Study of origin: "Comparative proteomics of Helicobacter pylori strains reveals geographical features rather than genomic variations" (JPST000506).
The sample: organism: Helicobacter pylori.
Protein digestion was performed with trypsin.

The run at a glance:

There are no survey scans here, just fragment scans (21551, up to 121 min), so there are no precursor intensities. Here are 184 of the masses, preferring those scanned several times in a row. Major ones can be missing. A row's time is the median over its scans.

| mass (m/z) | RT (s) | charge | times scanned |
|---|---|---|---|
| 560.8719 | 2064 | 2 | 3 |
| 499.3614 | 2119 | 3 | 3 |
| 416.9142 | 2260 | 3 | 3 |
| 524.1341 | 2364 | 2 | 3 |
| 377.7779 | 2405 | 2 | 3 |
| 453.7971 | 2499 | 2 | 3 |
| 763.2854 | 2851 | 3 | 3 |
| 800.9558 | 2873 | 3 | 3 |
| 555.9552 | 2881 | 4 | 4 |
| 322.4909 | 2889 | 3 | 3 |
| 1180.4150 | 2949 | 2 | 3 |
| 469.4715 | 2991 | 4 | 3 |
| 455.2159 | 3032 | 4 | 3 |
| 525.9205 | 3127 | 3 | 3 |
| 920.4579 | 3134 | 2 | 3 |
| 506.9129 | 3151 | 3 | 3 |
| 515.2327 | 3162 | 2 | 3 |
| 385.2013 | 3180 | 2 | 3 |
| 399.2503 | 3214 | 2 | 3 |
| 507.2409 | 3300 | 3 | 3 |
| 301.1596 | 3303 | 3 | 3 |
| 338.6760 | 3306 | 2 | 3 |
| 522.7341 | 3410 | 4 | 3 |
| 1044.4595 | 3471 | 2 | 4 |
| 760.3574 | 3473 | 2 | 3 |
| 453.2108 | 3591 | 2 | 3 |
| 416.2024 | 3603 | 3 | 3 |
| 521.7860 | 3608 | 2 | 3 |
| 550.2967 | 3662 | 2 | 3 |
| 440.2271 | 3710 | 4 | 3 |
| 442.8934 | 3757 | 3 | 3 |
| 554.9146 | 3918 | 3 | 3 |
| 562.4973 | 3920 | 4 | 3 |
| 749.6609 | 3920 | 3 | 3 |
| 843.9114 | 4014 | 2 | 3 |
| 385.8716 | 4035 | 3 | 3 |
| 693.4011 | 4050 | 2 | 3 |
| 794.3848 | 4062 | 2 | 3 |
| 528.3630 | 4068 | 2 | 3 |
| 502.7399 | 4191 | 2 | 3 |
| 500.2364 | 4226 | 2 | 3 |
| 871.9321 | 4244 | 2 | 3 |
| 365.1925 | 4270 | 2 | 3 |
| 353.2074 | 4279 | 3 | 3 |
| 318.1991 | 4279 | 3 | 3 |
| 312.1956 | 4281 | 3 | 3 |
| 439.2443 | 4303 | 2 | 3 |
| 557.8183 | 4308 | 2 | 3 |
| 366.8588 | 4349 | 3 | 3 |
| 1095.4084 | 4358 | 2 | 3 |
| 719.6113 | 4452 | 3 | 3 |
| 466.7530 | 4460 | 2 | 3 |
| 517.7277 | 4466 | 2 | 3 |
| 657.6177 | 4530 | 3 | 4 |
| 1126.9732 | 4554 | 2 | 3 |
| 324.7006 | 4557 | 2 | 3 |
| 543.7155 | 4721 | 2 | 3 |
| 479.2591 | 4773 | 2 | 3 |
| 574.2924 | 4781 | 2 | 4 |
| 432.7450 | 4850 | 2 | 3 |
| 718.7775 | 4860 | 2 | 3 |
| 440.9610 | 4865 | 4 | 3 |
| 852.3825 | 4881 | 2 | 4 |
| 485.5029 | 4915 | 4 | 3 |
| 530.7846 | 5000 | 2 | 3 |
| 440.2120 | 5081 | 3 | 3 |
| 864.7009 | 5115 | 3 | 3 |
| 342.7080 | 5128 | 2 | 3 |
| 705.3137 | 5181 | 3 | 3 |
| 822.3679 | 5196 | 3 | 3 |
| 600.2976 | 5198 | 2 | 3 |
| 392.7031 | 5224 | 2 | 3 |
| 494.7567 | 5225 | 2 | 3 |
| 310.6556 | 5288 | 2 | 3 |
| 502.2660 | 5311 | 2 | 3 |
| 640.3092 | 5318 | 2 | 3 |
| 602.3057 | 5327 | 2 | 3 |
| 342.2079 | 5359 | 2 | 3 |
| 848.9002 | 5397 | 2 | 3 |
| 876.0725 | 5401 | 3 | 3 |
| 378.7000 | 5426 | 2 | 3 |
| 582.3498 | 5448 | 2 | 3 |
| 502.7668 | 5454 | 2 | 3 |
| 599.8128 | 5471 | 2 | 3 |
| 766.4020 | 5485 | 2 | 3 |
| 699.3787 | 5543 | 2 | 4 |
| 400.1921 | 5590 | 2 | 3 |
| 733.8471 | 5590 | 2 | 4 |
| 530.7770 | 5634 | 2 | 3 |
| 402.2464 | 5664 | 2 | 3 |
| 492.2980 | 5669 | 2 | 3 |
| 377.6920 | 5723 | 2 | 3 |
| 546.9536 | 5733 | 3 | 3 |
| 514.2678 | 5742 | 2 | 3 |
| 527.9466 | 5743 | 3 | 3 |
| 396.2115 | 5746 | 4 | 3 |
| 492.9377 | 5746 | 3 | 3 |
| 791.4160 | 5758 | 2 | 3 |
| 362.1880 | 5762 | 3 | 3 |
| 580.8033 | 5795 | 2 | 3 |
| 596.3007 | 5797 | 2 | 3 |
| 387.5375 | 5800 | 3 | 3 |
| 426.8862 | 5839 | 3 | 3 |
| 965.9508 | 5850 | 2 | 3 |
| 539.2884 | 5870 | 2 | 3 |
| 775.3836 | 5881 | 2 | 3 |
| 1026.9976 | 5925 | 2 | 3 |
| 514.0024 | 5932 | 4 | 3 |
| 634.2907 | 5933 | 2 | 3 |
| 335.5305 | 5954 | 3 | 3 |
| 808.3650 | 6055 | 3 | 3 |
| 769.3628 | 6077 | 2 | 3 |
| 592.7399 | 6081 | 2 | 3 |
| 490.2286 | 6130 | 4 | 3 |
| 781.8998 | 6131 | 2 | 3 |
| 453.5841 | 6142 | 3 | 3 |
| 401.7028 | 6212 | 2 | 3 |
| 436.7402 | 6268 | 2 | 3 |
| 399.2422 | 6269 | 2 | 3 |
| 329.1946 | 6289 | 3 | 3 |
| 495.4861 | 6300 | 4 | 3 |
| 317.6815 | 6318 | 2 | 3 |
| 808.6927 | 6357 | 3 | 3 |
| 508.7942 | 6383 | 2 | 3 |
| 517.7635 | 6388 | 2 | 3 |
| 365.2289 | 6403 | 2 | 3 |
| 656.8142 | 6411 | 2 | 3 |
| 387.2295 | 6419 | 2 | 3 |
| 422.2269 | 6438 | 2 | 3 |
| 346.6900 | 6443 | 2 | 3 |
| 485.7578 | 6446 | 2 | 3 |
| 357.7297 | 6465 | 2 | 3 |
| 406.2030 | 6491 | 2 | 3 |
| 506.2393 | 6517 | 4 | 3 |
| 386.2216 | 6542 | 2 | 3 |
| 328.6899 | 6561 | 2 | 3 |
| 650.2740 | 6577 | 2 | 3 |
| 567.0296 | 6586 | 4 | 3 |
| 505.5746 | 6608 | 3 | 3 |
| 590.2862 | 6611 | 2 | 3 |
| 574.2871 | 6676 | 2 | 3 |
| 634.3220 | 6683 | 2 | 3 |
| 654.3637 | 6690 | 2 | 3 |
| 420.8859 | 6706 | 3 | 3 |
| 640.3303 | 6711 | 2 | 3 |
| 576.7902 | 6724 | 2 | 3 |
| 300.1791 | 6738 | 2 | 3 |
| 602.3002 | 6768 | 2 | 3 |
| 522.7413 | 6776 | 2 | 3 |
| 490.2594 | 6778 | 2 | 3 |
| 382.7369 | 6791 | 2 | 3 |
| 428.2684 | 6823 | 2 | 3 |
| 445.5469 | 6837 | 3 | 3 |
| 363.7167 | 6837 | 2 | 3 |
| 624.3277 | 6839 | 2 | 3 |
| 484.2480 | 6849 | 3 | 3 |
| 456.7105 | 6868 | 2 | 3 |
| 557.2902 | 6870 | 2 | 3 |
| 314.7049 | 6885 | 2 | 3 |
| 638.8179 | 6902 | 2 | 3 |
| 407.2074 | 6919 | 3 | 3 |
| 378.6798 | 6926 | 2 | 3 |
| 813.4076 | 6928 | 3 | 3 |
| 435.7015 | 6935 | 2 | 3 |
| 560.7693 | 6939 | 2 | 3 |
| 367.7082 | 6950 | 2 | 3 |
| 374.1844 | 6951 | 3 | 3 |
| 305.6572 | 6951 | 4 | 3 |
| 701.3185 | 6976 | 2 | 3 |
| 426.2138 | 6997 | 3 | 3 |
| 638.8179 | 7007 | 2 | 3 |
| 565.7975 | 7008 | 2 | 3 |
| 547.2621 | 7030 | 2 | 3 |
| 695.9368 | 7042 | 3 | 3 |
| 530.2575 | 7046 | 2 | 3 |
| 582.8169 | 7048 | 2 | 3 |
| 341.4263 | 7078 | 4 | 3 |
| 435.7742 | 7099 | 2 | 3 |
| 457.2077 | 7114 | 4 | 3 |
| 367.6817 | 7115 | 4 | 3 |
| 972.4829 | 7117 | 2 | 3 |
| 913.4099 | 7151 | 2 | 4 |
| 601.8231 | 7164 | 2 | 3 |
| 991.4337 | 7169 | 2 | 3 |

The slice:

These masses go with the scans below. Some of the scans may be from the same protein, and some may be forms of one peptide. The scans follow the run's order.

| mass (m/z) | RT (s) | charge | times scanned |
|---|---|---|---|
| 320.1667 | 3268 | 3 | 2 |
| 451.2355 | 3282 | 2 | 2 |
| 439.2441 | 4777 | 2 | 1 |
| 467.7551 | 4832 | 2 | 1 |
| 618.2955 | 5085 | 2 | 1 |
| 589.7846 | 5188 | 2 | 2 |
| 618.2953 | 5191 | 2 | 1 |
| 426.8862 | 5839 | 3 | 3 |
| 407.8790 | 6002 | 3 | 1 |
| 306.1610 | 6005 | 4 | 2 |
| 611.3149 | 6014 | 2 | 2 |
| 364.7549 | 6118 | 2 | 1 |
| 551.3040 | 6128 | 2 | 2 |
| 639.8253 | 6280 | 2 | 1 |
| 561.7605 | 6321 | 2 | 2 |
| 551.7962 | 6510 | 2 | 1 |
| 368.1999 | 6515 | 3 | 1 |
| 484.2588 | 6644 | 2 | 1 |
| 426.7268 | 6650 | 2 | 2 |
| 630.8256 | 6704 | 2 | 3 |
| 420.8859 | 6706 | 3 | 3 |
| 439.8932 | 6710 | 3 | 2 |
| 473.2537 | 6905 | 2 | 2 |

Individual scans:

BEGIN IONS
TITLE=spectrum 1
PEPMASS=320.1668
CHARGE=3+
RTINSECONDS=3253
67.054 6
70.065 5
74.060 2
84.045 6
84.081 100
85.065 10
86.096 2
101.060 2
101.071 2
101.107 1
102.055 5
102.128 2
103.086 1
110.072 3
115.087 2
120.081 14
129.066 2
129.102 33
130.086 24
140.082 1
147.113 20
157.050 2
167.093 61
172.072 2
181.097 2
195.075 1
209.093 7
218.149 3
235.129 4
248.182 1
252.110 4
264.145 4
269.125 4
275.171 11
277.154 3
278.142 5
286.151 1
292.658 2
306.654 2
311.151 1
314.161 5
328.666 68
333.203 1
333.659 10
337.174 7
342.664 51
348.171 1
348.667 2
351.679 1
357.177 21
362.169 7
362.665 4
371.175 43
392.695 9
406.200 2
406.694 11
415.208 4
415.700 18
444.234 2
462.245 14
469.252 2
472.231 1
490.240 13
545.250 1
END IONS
Possible identities:
1. ERGFH(cam)GAK | fairly confident
Annotation:
147.113: y1+
74.060: y1++
218.149: y2+
275.171: y3+
469.252: y4+
235.129: y4++
337.174: y6++
277.154: y7+++
286.151: b2+
490.240: b4+
342.664: b5++
371.175: b6++
406.694: b7++
129.102: y1-H2O+
130.086: y1-NH3+
269.125: b2-NH3+
472.231: b4-H2O+
333.659: b5-H2O++
362.169: b6-H2O++
362.665: b6-NH3++
102.055: a1+
462.245: a4+
314.161: prec-H2O+++
101.071: int GA-CO
129.066: int GA
252.110: int H(cam)G
84.045: imm E-H2O
84.081: imm K-NH3
101.107: imm K
110.072: imm H
120.081: imm F

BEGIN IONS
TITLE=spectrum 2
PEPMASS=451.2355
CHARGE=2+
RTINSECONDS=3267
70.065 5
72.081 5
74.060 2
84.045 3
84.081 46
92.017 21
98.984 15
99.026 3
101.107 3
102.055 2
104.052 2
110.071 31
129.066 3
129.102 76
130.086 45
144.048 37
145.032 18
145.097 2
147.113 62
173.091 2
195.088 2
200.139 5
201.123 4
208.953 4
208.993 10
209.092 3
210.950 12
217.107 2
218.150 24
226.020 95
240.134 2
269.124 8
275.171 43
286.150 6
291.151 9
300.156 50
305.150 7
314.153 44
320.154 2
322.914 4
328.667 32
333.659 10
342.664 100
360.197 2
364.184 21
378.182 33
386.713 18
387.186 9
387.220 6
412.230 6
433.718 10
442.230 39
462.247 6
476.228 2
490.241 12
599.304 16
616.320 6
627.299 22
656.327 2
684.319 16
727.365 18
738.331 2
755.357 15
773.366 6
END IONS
Against scan 1, the neutral mass is about 57.02 Da lighter. The peaks in common include that scan's b2+, b4+, y1+, y2+ and y3+. Shifted by that mass, divided by the ion's charge: that scan's b5++ to 314.153, b6++ to 342.664, b7++ to 378.182, y4+ to 412.230.
Possible identities:
1. ERGFHGAK | confident
Annotation:
147.113: y1+
218.150: y2+
275.171: y3+
412.230: y4+
616.320: y6+
386.713: y7++
286.150: b2+
490.241: b4+
627.299: b5+
314.153: b5++
684.319: b6+
342.664: b6++
755.357: b7+
378.182: b7++
129.102: y1-H2O+
130.086: y1-NH3+
200.139: y2-H2O+
201.123: y2-NH3+
269.124: b2-NH3+
305.150: b5-H2O++
333.659: b6-H2O++
738.331: b7-NH3+
102.055: a1+
462.247: a4+
599.304: a5+
656.327: a6+
727.365: a7+
442.230: prec-H2O++
129.066: int GA
195.088: int HG
84.045: imm E-H2O
84.081: imm K-NH3
101.107: imm K
110.071: imm H

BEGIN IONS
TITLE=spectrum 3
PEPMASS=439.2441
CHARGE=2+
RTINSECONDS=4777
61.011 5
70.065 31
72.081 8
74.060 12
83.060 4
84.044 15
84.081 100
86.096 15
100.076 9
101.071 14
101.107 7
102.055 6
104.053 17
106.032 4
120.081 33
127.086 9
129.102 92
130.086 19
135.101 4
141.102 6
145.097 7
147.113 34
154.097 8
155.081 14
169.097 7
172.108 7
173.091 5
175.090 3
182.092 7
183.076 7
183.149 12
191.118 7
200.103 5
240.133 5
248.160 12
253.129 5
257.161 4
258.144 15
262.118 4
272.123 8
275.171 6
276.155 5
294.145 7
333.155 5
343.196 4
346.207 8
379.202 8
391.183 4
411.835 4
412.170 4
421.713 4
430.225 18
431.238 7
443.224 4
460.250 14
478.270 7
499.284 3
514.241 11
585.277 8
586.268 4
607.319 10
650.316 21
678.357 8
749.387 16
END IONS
Possible identities:
1. KVGDVMTK | confident
Annotation:
147.113: y1+
248.160: y2+
379.202: y3+
478.270: y4+
650.316: y6+
749.387: y7+
499.284: b5+
129.102: y1-H2O+
130.086: y1-NH3+
101.107: a1+
272.123: int VGD
72.081: imm V
74.060: imm T
84.081: imm K-NH3
104.053: imm M

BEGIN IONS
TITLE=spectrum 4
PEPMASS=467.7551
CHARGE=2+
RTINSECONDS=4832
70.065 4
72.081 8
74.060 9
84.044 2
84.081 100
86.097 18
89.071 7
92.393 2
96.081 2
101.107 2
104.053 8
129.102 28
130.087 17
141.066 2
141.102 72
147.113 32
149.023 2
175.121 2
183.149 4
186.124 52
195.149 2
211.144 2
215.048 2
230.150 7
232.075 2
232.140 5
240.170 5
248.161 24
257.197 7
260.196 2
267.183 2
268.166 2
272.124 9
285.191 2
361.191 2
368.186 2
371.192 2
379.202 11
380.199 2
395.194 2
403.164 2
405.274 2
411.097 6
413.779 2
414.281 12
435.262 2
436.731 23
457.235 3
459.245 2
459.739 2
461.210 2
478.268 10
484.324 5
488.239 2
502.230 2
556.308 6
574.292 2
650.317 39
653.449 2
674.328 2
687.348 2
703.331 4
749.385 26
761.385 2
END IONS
Relative to scan 3, this peptide measures about 57.02 Da heavier. The peaks in common include scan 3's y1+, y2+, y3+, y4+, y6+ and y7+. Moved by the same mass: scan 3's b5+ to 556.308.
Possible identities:
1. (cam)-KVGDVMTK | tentative
2. K(cam)VGDVMTK | doubtful
Annotation, assuming the first:
147.113: y1+
248.161: y2+
379.202: y3+
478.268: y4+
650.317: y6+
749.385: y7+
186.124: b1+
285.191: b2+
457.235: b4+
556.308: b5+
687.348: b6+
129.102: y1-H2O+
130.087: y1-NH3+
230.150: y2-H2O+
361.191: y3-H2O+
267.183: b2-H2O+
268.166: b2-NH3+
257.197: a2+
459.245: prec-NH3++
272.124: int VGD
371.192: int VGDV
403.164: int GDVM
72.081: imm V
74.060: imm T
84.081: imm K-NH3
101.107: imm K
104.053: imm M

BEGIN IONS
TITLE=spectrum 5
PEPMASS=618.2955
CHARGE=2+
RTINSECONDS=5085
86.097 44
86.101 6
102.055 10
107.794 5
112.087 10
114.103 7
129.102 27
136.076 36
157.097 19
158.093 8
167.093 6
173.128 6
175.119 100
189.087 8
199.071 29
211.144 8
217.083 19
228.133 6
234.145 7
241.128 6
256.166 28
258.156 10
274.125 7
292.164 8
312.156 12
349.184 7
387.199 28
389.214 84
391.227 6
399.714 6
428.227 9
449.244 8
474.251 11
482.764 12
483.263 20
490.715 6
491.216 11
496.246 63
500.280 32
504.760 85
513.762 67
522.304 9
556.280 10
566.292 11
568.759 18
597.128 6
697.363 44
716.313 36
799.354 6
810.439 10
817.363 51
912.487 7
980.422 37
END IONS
Possible identities:
1. VGVYTC(cam)GAH(cam)SK | fairly confident
Annotation:
234.145: y2+
428.227: y3+
556.280: y5+
716.313: y6+
817.363: y7+
980.422: y8+
490.715: y8++
568.759: y10++
157.097: b2+
256.166: b3+
799.354: y7-H2O+
129.102: a2+
136.076: imm Y

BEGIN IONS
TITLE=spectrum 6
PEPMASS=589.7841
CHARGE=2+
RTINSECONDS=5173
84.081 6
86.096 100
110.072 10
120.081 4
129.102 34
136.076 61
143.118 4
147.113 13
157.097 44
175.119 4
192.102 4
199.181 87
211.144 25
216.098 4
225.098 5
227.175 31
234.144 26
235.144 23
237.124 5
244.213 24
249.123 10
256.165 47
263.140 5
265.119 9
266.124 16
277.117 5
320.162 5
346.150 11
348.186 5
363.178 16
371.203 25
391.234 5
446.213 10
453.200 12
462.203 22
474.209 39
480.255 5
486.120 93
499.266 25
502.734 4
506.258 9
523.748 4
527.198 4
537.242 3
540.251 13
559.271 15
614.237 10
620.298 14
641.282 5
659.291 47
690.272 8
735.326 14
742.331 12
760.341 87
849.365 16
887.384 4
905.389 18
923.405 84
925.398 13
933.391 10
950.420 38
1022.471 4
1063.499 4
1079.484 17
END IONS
Relative to scan 5, this peptide measures about 57.02 Da lighter. Recurring here: that scan's b2+, b3+ and y2+. Moved by the same mass: scan 5's y3+ to 371.203, y5+ to 499.266, y6+ to 659.291, y7+ to 760.341, y8+ to 923.405.
Possible identities:
1. VGVYTC(cam)GAHSK | confident
Annotation:
147.113: y1+
234.144: y2+
371.203: y3+
499.266: y5+
659.291: y6+
760.341: y7+
923.405: y8+
462.203: y8++
1022.471: y9+
1079.484: y10+
540.251: y10++
157.097: b2+
256.165: b3+
641.282: y6-H2O+
742.331: y7-H2O+
905.389: y8-H2O+
453.200: y8-H2O++
502.734: y9-H2O++
129.102: a2+
225.098: int HS
235.144: int VY-CO
237.124: int YT-CO
263.140: int VY
265.119: int YT
266.124: int GAH
320.162: int GVY
84.081: imm K-NH3
110.072: imm H
136.076: imm Y
Likely interfering peptide: LLTNDNGTNSK [z=2] - b2+ 227.175, y3+ 348.186, y5+ 506.258, y6+ 620.298, y7+ 735.326, y8+ 849.365, y9+ 950.420, y10+ 1063.499

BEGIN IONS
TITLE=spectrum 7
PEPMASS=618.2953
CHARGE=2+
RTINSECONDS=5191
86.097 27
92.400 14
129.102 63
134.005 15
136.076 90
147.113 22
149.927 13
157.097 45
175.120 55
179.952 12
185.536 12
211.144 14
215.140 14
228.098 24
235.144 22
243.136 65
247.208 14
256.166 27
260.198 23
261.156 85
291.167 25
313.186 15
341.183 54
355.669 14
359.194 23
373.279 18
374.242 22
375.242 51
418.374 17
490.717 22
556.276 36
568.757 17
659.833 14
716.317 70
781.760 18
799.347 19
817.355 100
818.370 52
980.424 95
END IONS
The same precursor as scan 5, but 2 min later. Recurring here: that scan's b2+, b3+, y5+, y6+, y7+, y8+, y8++ and y10++.
Possible identities:
1. VGVYTC(cam)GAH(cam)SK | tentative
Annotation:
147.113: y1+
556.276: y5+
716.317: y6+
817.355: y7+
980.424: y8+
490.717: y8++
568.757: y10++
157.097: b2+
256.166: b3+
799.347: y7-H2O+
129.102: a2+
136.076: imm Y

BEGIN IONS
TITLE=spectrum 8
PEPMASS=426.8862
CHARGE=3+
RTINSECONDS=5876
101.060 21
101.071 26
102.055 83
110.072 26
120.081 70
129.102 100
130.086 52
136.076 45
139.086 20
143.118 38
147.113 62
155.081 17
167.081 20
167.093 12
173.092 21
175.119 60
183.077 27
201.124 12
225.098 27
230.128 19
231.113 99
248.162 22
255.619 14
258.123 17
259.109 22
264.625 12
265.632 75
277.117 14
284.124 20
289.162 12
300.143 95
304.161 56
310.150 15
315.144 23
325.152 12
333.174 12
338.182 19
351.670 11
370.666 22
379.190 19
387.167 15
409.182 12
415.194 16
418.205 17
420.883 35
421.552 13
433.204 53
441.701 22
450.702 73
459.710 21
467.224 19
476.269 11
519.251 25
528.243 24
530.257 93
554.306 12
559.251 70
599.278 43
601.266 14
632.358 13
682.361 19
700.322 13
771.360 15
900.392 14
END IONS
Possible identities:
1. ESHVH(cam)GVDITK | doubtful
2. ESH(cam)VHGVDITK | doubtful
3. E(cam)SHVHGVDITK | doubtful
Annotation, assuming the first:
147.113: y1+
248.162: y2+
476.269: y4+
632.358: y6+
459.710: b8++
129.102: y1-H2O+
130.086: y1-NH3+
230.128: y4-NH3++
315.144: b5-H2O++
900.392: b8-H2O+
450.702: b8-H2O++
102.055: a1+
420.883: prec-H2O+++
110.072: imm H

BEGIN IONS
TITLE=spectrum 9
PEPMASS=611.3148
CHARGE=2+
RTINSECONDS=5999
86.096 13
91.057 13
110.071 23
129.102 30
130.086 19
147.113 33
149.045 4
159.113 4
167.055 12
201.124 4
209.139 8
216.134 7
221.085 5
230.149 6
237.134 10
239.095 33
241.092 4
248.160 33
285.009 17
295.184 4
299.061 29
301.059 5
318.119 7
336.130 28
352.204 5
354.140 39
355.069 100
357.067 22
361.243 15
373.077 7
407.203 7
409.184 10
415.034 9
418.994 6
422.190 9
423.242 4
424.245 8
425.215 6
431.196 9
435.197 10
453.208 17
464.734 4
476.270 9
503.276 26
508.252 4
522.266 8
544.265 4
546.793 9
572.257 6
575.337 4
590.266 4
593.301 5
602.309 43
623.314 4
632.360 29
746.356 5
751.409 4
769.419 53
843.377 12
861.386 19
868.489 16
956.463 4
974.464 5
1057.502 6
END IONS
Possible identities:
1. ESHVHGVDITK | confident
Annotation:
147.113: y1+
248.160: y2+
361.243: y3+
476.270: y4+
575.337: y5+
632.360: y6+
769.419: y7+
868.489: y8+
503.276: y9++
546.793: y10++
354.140: b3+
453.208: b4+
590.266: b5+
746.356: b7+
861.386: b8+
431.196: b8++
974.464: b9+
129.102: y1-H2O+
130.086: y1-NH3+
230.149: y2-H2O+
751.409: y7-H2O+
336.130: b3-H2O+
435.197: b4-H2O+
572.257: b5-H2O+
843.377: b8-H2O+
422.190: b8-H2O++
956.463: b9-H2O+
1057.502: b10-H2O+
425.215: a4+
602.309: prec-H2O++
209.139: int HV-CO
237.134: int HV
409.184: int HGVD
86.096: imm L/I
110.071: imm H

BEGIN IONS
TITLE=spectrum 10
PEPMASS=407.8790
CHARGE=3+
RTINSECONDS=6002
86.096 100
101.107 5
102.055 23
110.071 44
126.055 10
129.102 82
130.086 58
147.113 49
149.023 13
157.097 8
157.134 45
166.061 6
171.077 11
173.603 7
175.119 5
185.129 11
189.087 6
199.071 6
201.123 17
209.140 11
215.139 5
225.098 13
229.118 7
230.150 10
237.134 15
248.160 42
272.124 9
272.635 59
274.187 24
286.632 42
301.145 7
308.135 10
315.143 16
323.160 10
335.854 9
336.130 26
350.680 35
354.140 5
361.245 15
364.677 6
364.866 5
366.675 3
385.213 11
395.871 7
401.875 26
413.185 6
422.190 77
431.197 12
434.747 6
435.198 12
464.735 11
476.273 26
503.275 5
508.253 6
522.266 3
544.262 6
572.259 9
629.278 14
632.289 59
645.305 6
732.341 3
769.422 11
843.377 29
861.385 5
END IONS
Same neutral mass as scan 9, in a different charge state and at about the same time. Shared peaks include scan 9's b8+, b8++, y1+, y2+, y3+, y4+, y7+ and y9++.
Possible identities:
1. ESHVHGVDITK | confident
Annotation:
147.113: y1+
248.160: y2+
361.245: y3+
476.273: y4+
769.422: y7+
385.213: y7++
434.747: y8++
503.275: y9++
335.854: y9+++
364.866: y10+++
354.140: b3+
861.385: b8+
431.197: b8++
129.102: y1-H2O+
130.086: y1-NH3+
230.150: y2-H2O+
199.071: b2-H2O+
336.130: b3-H2O+
435.198: b4-H2O+
572.259: b5-H2O+
286.632: b5-H2O++
629.278: b6-H2O+
315.143: b6-H2O++
364.677: b7-H2O++
843.377: b8-H2O+
422.190: b8-H2O++
102.055: a1+
189.087: a2+
401.875: prec-H2O+++
157.097: int GV
201.123: int DI-CO
209.140: int HV-CO
215.139: int IT
225.098: int SH
229.118: int DI
237.134: int HV
272.124: int GVD
86.096: imm L/I
101.107: imm K
110.071: imm H

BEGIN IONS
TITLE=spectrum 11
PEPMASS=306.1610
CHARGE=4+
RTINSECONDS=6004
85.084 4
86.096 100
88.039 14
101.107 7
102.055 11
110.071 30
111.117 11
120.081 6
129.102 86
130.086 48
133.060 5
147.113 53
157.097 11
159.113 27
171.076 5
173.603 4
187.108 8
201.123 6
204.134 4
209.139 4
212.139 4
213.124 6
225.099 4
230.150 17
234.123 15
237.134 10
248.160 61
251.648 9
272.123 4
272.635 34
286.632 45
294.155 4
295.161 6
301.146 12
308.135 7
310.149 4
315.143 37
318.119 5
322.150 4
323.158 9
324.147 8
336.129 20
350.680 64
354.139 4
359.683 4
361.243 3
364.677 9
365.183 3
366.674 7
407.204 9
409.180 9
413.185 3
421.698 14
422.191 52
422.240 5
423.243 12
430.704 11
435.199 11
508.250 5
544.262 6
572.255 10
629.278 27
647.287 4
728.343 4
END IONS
The same neutral mass as scan 9, at another charge and at about the same time. Recurring here: that scan's b3+, y1+, y2+ and y3+.
Possible identities:
1. ESHVHGVDITK | confident
Annotation:
147.113: y1+
248.160: y2+
361.243: y3+
354.139: b3+
647.287: b6+
324.147: b6++
129.102: y1-H2O+
130.086: y1-NH3+
230.150: y2-H2O+
336.129: b3-H2O+
435.199: b4-H2O+
572.255: b5-H2O+
286.632: b5-H2O++
629.278: b6-H2O+
315.143: b6-H2O++
728.343: b7-H2O+
364.677: b7-H2O++
422.191: b8-H2O++
102.055: a1+
157.097: int GV
209.139: int HV-CO
225.099: int SH
237.134: int HV
272.123: int GVD
294.155: int VHG
409.180: int HGVD
86.096: imm L/I
88.039: imm D
101.107: imm K
110.071: imm H

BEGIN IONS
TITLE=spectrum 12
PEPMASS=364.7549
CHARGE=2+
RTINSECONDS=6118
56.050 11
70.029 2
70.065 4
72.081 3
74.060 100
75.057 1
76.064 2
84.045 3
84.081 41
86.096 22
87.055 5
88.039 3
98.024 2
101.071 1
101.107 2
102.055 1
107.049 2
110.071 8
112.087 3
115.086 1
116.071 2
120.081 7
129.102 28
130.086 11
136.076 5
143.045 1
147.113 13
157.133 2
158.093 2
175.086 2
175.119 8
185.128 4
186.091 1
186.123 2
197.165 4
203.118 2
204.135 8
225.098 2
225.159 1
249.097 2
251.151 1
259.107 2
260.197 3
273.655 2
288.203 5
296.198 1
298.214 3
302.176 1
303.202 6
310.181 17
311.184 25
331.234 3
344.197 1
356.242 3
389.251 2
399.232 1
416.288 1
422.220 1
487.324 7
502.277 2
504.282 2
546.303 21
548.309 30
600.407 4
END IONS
Possible identities:
1. KIALVGK | confident
Annotation:
147.113: y1+
204.135: y2+
303.202: y3+
416.288: y4+
487.324: y5+
600.407: y6+
129.102: y1-H2O+
130.086: y1-NH3+
186.123: y2-H2O+
225.159: b2-NH3+
296.198: b3-NH3+
101.107: a1+
356.242: prec-NH3++
72.081: imm V
84.081: imm K-NH3
86.096: imm L/I

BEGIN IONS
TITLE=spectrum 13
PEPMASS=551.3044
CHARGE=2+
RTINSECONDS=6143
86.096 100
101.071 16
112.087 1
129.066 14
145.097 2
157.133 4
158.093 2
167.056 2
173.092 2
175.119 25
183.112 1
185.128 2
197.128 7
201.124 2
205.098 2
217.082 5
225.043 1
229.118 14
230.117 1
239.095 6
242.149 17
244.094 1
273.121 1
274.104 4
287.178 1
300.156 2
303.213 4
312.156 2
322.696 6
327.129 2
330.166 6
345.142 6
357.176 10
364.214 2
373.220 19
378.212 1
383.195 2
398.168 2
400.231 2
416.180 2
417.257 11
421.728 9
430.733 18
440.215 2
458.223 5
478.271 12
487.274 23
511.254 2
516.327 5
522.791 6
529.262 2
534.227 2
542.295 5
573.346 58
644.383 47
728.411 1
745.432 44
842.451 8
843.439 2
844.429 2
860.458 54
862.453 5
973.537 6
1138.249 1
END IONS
Possible identities:
1. GALDTAGVNKR | confident
Annotation:
175.119: y1+
303.213: y2+
417.257: y3+
516.327: y4+
573.346: y5+
287.178: y5++
644.383: y6+
322.696: y6++
745.432: y7+
373.220: y7++
860.458: y8+
430.733: y8++
973.537: y9+
487.274: y9++
522.791: y10++
129.066: b2+
242.149: b3+
357.176: b4+
458.223: b5+
529.262: b6+
158.093: y1-NH3+
400.231: y3-NH3+
728.411: y7-NH3+
364.214: y7-H2O++
842.451: y8-H2O+
843.439: y8-NH3+
421.728: y8-H2O++
478.271: y9-H2O++
440.215: b5-H2O+
511.254: b6-H2O+
101.071: a2+
542.295: prec-H2O++
145.097: int TA-CO
157.133: int AL-CO
173.092: int TA
185.128: int AL
201.124: int LD-CO
217.082: int DT
229.118: int LD
300.156: int ALD
312.156: int LDT-H2O
330.166: int LDT
345.142: int DTAG
86.096: imm L/I
112.087: imm R-NH3

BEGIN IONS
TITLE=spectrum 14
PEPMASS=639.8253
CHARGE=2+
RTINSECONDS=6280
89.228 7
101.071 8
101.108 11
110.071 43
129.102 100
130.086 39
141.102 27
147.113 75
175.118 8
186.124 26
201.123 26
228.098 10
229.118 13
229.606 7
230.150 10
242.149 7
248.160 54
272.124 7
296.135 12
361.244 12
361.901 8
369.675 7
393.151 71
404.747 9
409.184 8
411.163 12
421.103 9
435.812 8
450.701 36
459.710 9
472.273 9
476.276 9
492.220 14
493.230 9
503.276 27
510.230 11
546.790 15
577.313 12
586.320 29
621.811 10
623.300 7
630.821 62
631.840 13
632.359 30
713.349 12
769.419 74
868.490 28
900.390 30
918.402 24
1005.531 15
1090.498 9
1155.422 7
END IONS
Possible identities:
1. (cam)-ESHVHGVDITK | tentative
2. E(cam)SHVHGVDITK | tentative
Annotation, assuming the first:
147.113: y1+
248.160: y2+
361.244: y3+
476.276: y4+
632.359: y6+
769.419: y7+
868.490: y8+
1005.531: y9+
503.276: y9++
546.790: y10++
411.163: b3+
510.230: b4+
918.402: b8+
459.710: b8++
129.102: y1-H2O+
130.086: y1-NH3+
230.150: y2-H2O+
393.151: b3-H2O+
492.220: b4-H2O+
900.390: b8-H2O+
450.701: b8-H2O++
630.821: prec-H2O++
201.123: int DI-CO
229.118: int DI
272.124: int GVD
409.184: int HGVD
101.108: imm K
110.071: imm H

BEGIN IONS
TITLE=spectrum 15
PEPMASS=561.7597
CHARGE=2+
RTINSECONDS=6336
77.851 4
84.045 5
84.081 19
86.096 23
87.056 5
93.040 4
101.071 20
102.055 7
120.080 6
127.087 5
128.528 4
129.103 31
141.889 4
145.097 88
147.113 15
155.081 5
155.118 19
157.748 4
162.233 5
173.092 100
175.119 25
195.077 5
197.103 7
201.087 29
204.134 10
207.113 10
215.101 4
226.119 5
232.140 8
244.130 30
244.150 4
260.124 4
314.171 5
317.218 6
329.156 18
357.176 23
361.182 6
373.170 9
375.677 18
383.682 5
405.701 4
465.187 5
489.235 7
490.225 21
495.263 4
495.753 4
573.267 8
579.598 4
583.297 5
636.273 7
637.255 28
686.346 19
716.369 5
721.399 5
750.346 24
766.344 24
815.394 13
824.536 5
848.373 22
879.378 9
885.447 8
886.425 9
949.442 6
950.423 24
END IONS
Possible identities:
1. TAAELM(ox)Q(deam)EGR | confident
Annotation:
175.119: y1+
232.140: y2+
361.182: y3+
490.225: y4+
637.255: y5+
750.346: y6+
375.677: y6++
879.378: y7+
950.423: y8+
173.092: b2+
244.130: b3+
373.170: b4+
686.346: y6-CH4SO+
815.394: y7-CH4SO+
886.425: y8-CH4SO+
155.081: b2-H2O+
226.119: b3-H2O+
145.097: a2+
201.087: int AE
314.171: int AEL
84.045: imm E-H2O
86.096: imm L/I
102.055: imm E

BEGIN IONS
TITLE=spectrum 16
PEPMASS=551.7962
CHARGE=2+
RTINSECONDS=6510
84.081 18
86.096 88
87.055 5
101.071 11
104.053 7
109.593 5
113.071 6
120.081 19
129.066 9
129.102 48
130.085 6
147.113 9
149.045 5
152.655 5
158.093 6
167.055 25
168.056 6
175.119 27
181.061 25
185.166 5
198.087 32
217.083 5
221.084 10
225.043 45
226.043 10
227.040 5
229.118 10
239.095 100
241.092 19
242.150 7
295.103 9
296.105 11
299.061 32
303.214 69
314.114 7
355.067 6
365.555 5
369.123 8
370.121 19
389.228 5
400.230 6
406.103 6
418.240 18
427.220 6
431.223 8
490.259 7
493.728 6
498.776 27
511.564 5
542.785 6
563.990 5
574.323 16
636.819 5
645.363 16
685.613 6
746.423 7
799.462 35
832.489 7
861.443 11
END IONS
Relative to scan 13, the neutral mass is about 0.98 Da heavier. The peaks in common include scan 13's b2+, b3+, y1+ and y2+. Moved by the same mass: scan 13's y3+ to 418.240, y5+ to 574.323, y6+ to 645.363, y7+ to 746.423, y8+ to 861.443.
Possible identities:
1. GALDTAGVN(deam)KR | confident
Annotation:
175.119: y1+
303.214: y2+
418.240: y3+
574.323: y5+
645.363: y6+
746.423: y7+
861.443: y8+
431.223: y8++
129.066: b2+
242.150: b3+
158.093: y1-NH3+
400.230: y3-H2O+
101.071: a2+
542.785: prec-H2O++
84.081: imm K-NH3
86.096: imm L/I

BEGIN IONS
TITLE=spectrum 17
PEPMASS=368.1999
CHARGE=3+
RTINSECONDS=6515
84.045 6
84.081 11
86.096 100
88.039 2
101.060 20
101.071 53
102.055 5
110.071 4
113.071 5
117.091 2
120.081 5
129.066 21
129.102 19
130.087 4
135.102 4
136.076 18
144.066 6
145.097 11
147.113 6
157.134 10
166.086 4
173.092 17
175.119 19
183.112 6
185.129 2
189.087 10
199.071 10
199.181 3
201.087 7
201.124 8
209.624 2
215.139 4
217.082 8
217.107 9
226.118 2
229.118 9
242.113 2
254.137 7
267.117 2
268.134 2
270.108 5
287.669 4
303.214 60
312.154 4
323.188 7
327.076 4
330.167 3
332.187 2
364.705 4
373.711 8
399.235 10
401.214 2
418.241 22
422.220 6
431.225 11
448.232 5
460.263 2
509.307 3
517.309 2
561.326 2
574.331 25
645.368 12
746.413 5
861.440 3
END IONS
The same neutral mass as scan 16, in a different charge state and at about the same time. The peaks in common include that scan's y1+, y2+, y3+, y5+, y6+, y7+, y8+ and y8++.
Possible identities:
1. GALDTAGVN(deam)KR | confident
Annotation:
175.119: y1+
303.214: y2+
418.241: y3+
209.624: y3++
517.309: y4+
574.331: y5+
287.669: y5++
645.368: y6+
323.188: y6++
746.413: y7+
373.711: y7++
861.440: y8+
431.225: y8++
129.066: b2+
401.214: y3-NH3+
364.705: y7-H2O++
422.220: y8-H2O++
101.071: a2+
145.097: int TA-CO
157.134: int AL-CO
173.092: int TA
185.129: int AL
189.087: int DT-CO
199.071: int DT-H2O
201.124: int LD-CO
217.082: int DT
229.118: int LD
312.154: int LDT-H2O
330.167: int LDT
84.081: imm K-NH3
86.096: imm L/I
88.039: imm D

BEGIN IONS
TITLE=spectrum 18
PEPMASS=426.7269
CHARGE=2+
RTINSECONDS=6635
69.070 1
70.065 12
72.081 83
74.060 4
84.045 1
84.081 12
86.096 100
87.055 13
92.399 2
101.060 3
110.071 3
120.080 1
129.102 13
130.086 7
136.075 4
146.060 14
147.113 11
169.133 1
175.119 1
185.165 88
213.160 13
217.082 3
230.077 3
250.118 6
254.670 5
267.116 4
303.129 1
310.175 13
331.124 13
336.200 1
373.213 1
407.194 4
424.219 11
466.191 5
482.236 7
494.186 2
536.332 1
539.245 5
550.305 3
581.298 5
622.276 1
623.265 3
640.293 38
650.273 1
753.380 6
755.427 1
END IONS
Possible identities:
1. VITDNYK | confident
Annotation:
147.113: y1+
310.175: y2+
424.219: y3+
539.245: y4+
640.293: y5+
753.380: y6+
213.160: b2+
129.102: y1-H2O+
130.086: y1-NH3+
407.194: y3-NH3+
623.265: y5-NH3+
185.165: a2+
217.082: int TD
230.077: int DN
331.124: int TDN
494.186: int TDNY
72.081: imm V
74.060: imm T
84.081: imm K-NH3
86.096: imm L/I
87.055: imm N
136.075: imm Y

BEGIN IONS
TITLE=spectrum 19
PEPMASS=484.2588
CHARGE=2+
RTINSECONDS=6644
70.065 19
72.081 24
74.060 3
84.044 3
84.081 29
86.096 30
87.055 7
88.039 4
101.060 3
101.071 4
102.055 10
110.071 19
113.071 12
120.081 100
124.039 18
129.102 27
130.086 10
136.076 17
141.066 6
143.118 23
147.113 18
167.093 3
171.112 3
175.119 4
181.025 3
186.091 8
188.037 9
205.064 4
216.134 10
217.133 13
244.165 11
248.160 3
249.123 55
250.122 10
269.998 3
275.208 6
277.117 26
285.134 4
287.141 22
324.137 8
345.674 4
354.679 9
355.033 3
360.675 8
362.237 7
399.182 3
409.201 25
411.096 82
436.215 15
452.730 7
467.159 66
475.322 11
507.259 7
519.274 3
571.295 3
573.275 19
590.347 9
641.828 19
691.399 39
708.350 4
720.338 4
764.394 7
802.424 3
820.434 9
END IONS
Possible identities:
1. FETDLSKK | confident
Annotation:
147.113: y1+
275.208: y2+
362.237: y3+
475.322: y4+
590.347: y5+
691.399: y6+
820.434: y7+
277.117: b2+
129.102: y1-H2O+
130.086: y1-NH3+
802.424: y7-H2O+
249.123: a2+
74.060: imm T
84.044: imm E-H2O
84.081: imm K-NH3
86.096: imm L/I
88.039: imm D
102.055: imm E
120.081: imm F

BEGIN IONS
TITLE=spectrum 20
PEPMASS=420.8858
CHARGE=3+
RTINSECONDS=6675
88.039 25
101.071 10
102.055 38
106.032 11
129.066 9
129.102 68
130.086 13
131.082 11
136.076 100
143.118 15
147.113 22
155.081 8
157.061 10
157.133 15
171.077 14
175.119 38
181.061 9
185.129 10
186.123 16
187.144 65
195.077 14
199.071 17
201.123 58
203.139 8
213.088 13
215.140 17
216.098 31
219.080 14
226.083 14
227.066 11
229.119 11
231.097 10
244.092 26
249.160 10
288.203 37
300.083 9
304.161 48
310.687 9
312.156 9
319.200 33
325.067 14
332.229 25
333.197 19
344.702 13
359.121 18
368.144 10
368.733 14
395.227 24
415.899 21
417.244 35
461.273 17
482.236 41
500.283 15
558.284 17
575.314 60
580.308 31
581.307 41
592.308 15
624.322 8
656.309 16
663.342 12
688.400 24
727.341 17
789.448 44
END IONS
Possible identities:
1. NEDITINEGKK | confident
Annotation:
147.113: y1+
332.229: y3+
461.273: y4+
575.314: y5+
688.400: y6+
344.702: y6++
789.448: y7+
395.227: y7++
244.092: b2+
359.121: b3+
129.102: y1-H2O+
130.086: y1-NH3+
558.284: y5-NH3+
500.283: y9-H2O++
226.083: b2-H2O+
227.066: b2-NH3+
216.098: a2+
88.039: imm D
102.055: imm E

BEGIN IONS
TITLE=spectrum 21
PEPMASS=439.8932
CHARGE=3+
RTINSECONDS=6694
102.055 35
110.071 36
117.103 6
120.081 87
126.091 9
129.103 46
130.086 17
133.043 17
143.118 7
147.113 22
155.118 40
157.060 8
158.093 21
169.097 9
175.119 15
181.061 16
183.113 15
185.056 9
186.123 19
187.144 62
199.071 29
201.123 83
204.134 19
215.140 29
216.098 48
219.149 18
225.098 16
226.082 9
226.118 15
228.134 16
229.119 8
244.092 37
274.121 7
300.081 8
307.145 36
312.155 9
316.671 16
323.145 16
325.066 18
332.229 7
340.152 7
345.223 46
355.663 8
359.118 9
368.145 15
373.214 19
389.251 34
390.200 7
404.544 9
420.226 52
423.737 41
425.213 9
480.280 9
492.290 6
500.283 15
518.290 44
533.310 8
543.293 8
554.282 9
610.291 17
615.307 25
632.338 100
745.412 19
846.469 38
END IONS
Compared with scan 20, the neutral mass is about 57.02 Da heavier. Recurring here: scan 20's b2+, b3+ and y1+. Moved by the same mass, divided by the ion's charge: that scan's y3+ to 389.251, y4+ to 518.290, y5+ to 632.338, y6+ to 745.412, y6++ to 373.214.
Possible identities:
1. NEDITINEGK(cam)K | leaning
Annotation:
147.113: y1+
332.229: y2+
389.251: y3+
518.290: y4+
632.338: y5+
316.671: y5++
745.412: y6+
373.214: y6++
846.469: y7+
423.737: y7++
480.280: y8++
244.092: b2+
359.118: b3+
129.103: y1-H2O+
130.086: y1-NH3+
500.283: y4-H2O+
615.307: y5-NH3+
226.082: b2-H2O+
216.098: a2+
102.055: imm E

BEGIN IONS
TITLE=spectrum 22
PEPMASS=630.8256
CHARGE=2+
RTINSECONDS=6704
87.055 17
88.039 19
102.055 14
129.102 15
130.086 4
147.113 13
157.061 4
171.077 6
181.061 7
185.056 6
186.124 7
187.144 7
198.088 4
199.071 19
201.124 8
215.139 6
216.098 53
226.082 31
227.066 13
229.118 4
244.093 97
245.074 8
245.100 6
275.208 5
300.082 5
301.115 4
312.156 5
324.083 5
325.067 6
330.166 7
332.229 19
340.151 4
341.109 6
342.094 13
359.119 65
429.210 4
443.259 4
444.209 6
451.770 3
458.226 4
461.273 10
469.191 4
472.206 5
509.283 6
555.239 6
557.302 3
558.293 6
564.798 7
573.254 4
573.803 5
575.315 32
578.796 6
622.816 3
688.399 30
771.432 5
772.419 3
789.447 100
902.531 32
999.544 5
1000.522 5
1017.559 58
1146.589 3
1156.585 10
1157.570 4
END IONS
The same neutral mass as scan 20, in a different charge state and at about the same time. The peaks in common include scan 20's b2+, b3+, y1+, y3+, y4+, y5+, y6+ and y7+.
Possible identities:
1. NEDITINEGKK | confident
Annotation:
147.113: y1+
275.208: y2+
332.229: y3+
461.273: y4+
575.315: y5+
688.399: y6+
789.447: y7+
902.531: y8+
451.770: y8++
1017.559: y9+
509.283: y9++
573.803: y10++
244.093: b2+
359.119: b3+
472.206: b4+
573.254: b5+
129.102: y1-H2O+
130.086: y1-NH3+
443.259: y4-H2O+
557.302: y5-H2O+
558.293: y5-NH3+
771.432: y7-H2O+
772.419: y7-NH3+
999.544: y9-H2O+
1000.522: y9-NH3+
564.798: y10-H2O++
226.082: b2-H2O+
227.066: b2-NH3+
341.109: b3-H2O+
342.094: b3-NH3+
555.239: b5-H2O+
87.055: a1+
216.098: a2+
444.209: a4+
186.124: int GK
187.144: int IT-CO
201.124: int DI-CO
215.139: int IT
229.118: int DI
301.115: int NEG
312.156: int DIT-H2O
330.166: int DIT
429.210: int NEGK
458.226: int TINE
88.039: imm D
102.055: imm E

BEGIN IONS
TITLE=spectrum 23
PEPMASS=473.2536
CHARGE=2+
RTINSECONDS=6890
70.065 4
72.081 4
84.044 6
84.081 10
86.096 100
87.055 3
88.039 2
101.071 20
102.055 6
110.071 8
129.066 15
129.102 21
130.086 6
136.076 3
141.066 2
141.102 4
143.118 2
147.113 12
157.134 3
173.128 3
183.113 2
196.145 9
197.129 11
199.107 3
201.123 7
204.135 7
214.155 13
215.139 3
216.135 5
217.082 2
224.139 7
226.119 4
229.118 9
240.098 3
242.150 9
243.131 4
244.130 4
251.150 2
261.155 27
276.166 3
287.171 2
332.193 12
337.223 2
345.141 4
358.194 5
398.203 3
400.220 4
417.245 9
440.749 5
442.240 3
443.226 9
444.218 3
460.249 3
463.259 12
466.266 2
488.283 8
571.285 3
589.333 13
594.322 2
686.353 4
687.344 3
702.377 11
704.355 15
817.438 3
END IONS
Relative to scan 13, this peptide measures about 156.10 Da lighter. The peaks in common include that scan's b2+ and b3+. Moved by the same mass: that scan's y2+ to 147.113 (y1+ here), y3+ to 261.155 (y2+ here), y5+ to 417.245 (y4+ here), y6+ to 488.283 (y5+ here), y7+ to 589.333 (y6+ here).
Possible identities:
1. GALDTAGVNK | confident
Annotation:
147.113: y1+
261.155: y2+
417.245: y4+
488.283: y5+
589.333: y6+
704.355: y7+
817.438: y8+
129.066: b2+
242.150: b3+
129.102: y1-H2O+
130.086: y1-NH3+
244.130: y2-NH3+
400.220: y4-NH3+
224.139: b3-H2O+
101.071: a2+
214.155: a3+
201.123: int LD-CO
217.082: int DT
229.118: int LD
345.141: int DTAG
72.081: imm V
84.081: imm K-NH3
86.096: imm L/I
87.055: imm N
88.039: imm D

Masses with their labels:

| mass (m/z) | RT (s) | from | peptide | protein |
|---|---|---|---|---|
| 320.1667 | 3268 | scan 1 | ERGFH(cam)GAK | ureA |
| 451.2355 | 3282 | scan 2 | ERGFHGAK | ureA |
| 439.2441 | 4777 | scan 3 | KVGDVMTK | guaB |
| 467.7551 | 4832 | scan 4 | (cam)-KVGDVMTK (site uncertain) | guaB |
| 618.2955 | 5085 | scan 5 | VGVYTC(cam)GAH(cam)SK | pepA |
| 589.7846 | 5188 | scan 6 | VGVYTC(cam)GAHSK | pepA |
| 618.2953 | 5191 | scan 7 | VGVYTC(cam)GAH(cam)SK (uncertain) | pepA, if the peptide is right |
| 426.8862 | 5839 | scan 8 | ESHVH(cam)GVDITK (only a guess) | guaB, if the peptide is right |
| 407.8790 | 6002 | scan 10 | ESHVHGVDITK | guaB |
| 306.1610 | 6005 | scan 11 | ESHVHGVDITK | guaB |
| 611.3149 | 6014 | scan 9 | ESHVHGVDITK | guaB |
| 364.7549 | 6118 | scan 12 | KIALVGK | pepA |
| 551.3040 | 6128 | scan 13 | GALDTAGVNKR | rpsL |
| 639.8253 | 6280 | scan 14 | (cam)-ESHVHGVDITK (site uncertain) | guaB |
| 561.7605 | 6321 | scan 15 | TAAELM(ox)Q(deam)EGR | ureA |
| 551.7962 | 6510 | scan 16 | GALDTAGVN(deam)KR | rpsL |
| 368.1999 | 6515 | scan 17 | GALDTAGVN(deam)KR | rpsL |
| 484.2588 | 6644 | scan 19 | FETDLSKK | guaB |
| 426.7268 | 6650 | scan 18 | VITDNYK | guaB |
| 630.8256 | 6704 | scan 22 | NEDITINEGKK | ureA |
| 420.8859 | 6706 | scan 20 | NEDITINEGKK | ureA |
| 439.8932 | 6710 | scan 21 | NEDITINEGK(cam)K (uncertain) | ureA, if the peptide is right |
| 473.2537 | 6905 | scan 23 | GALDTAGVNK | rpsL |

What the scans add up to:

- Scans 1, 2, 15, 20 and 22: 3 peptides of Urease subunit alpha (ureA, Q9ZMZ4). These scans cover residues 53-62, 115-125 and 220-227 of its 238 residues. Scan 21 may belong here too.
- Scans 3, 4, 9, 10, 11, 14, 18 and 19: 4 peptides of Inosine-5'-monophosphate dehydrogenase (guaB, P56088). These scans cover residues 110-116, 140-154 and 464-474 of its 481 residues. Scan 8 may belong here too.
- Scans 5, 6 and 12: 2 peptides of Cytosol aminopeptidase (pepA, O25294). These scans cover residues 91-101 and 252-258 of its 496 residues. Scan 7 may belong here too.
- Scans 13, 16, 17 and 23: 2 peptides of Small ribosomal subunit protein uS12 (rpsL, P0A0X4). These scans cover residues 100-110 of its 135 residues.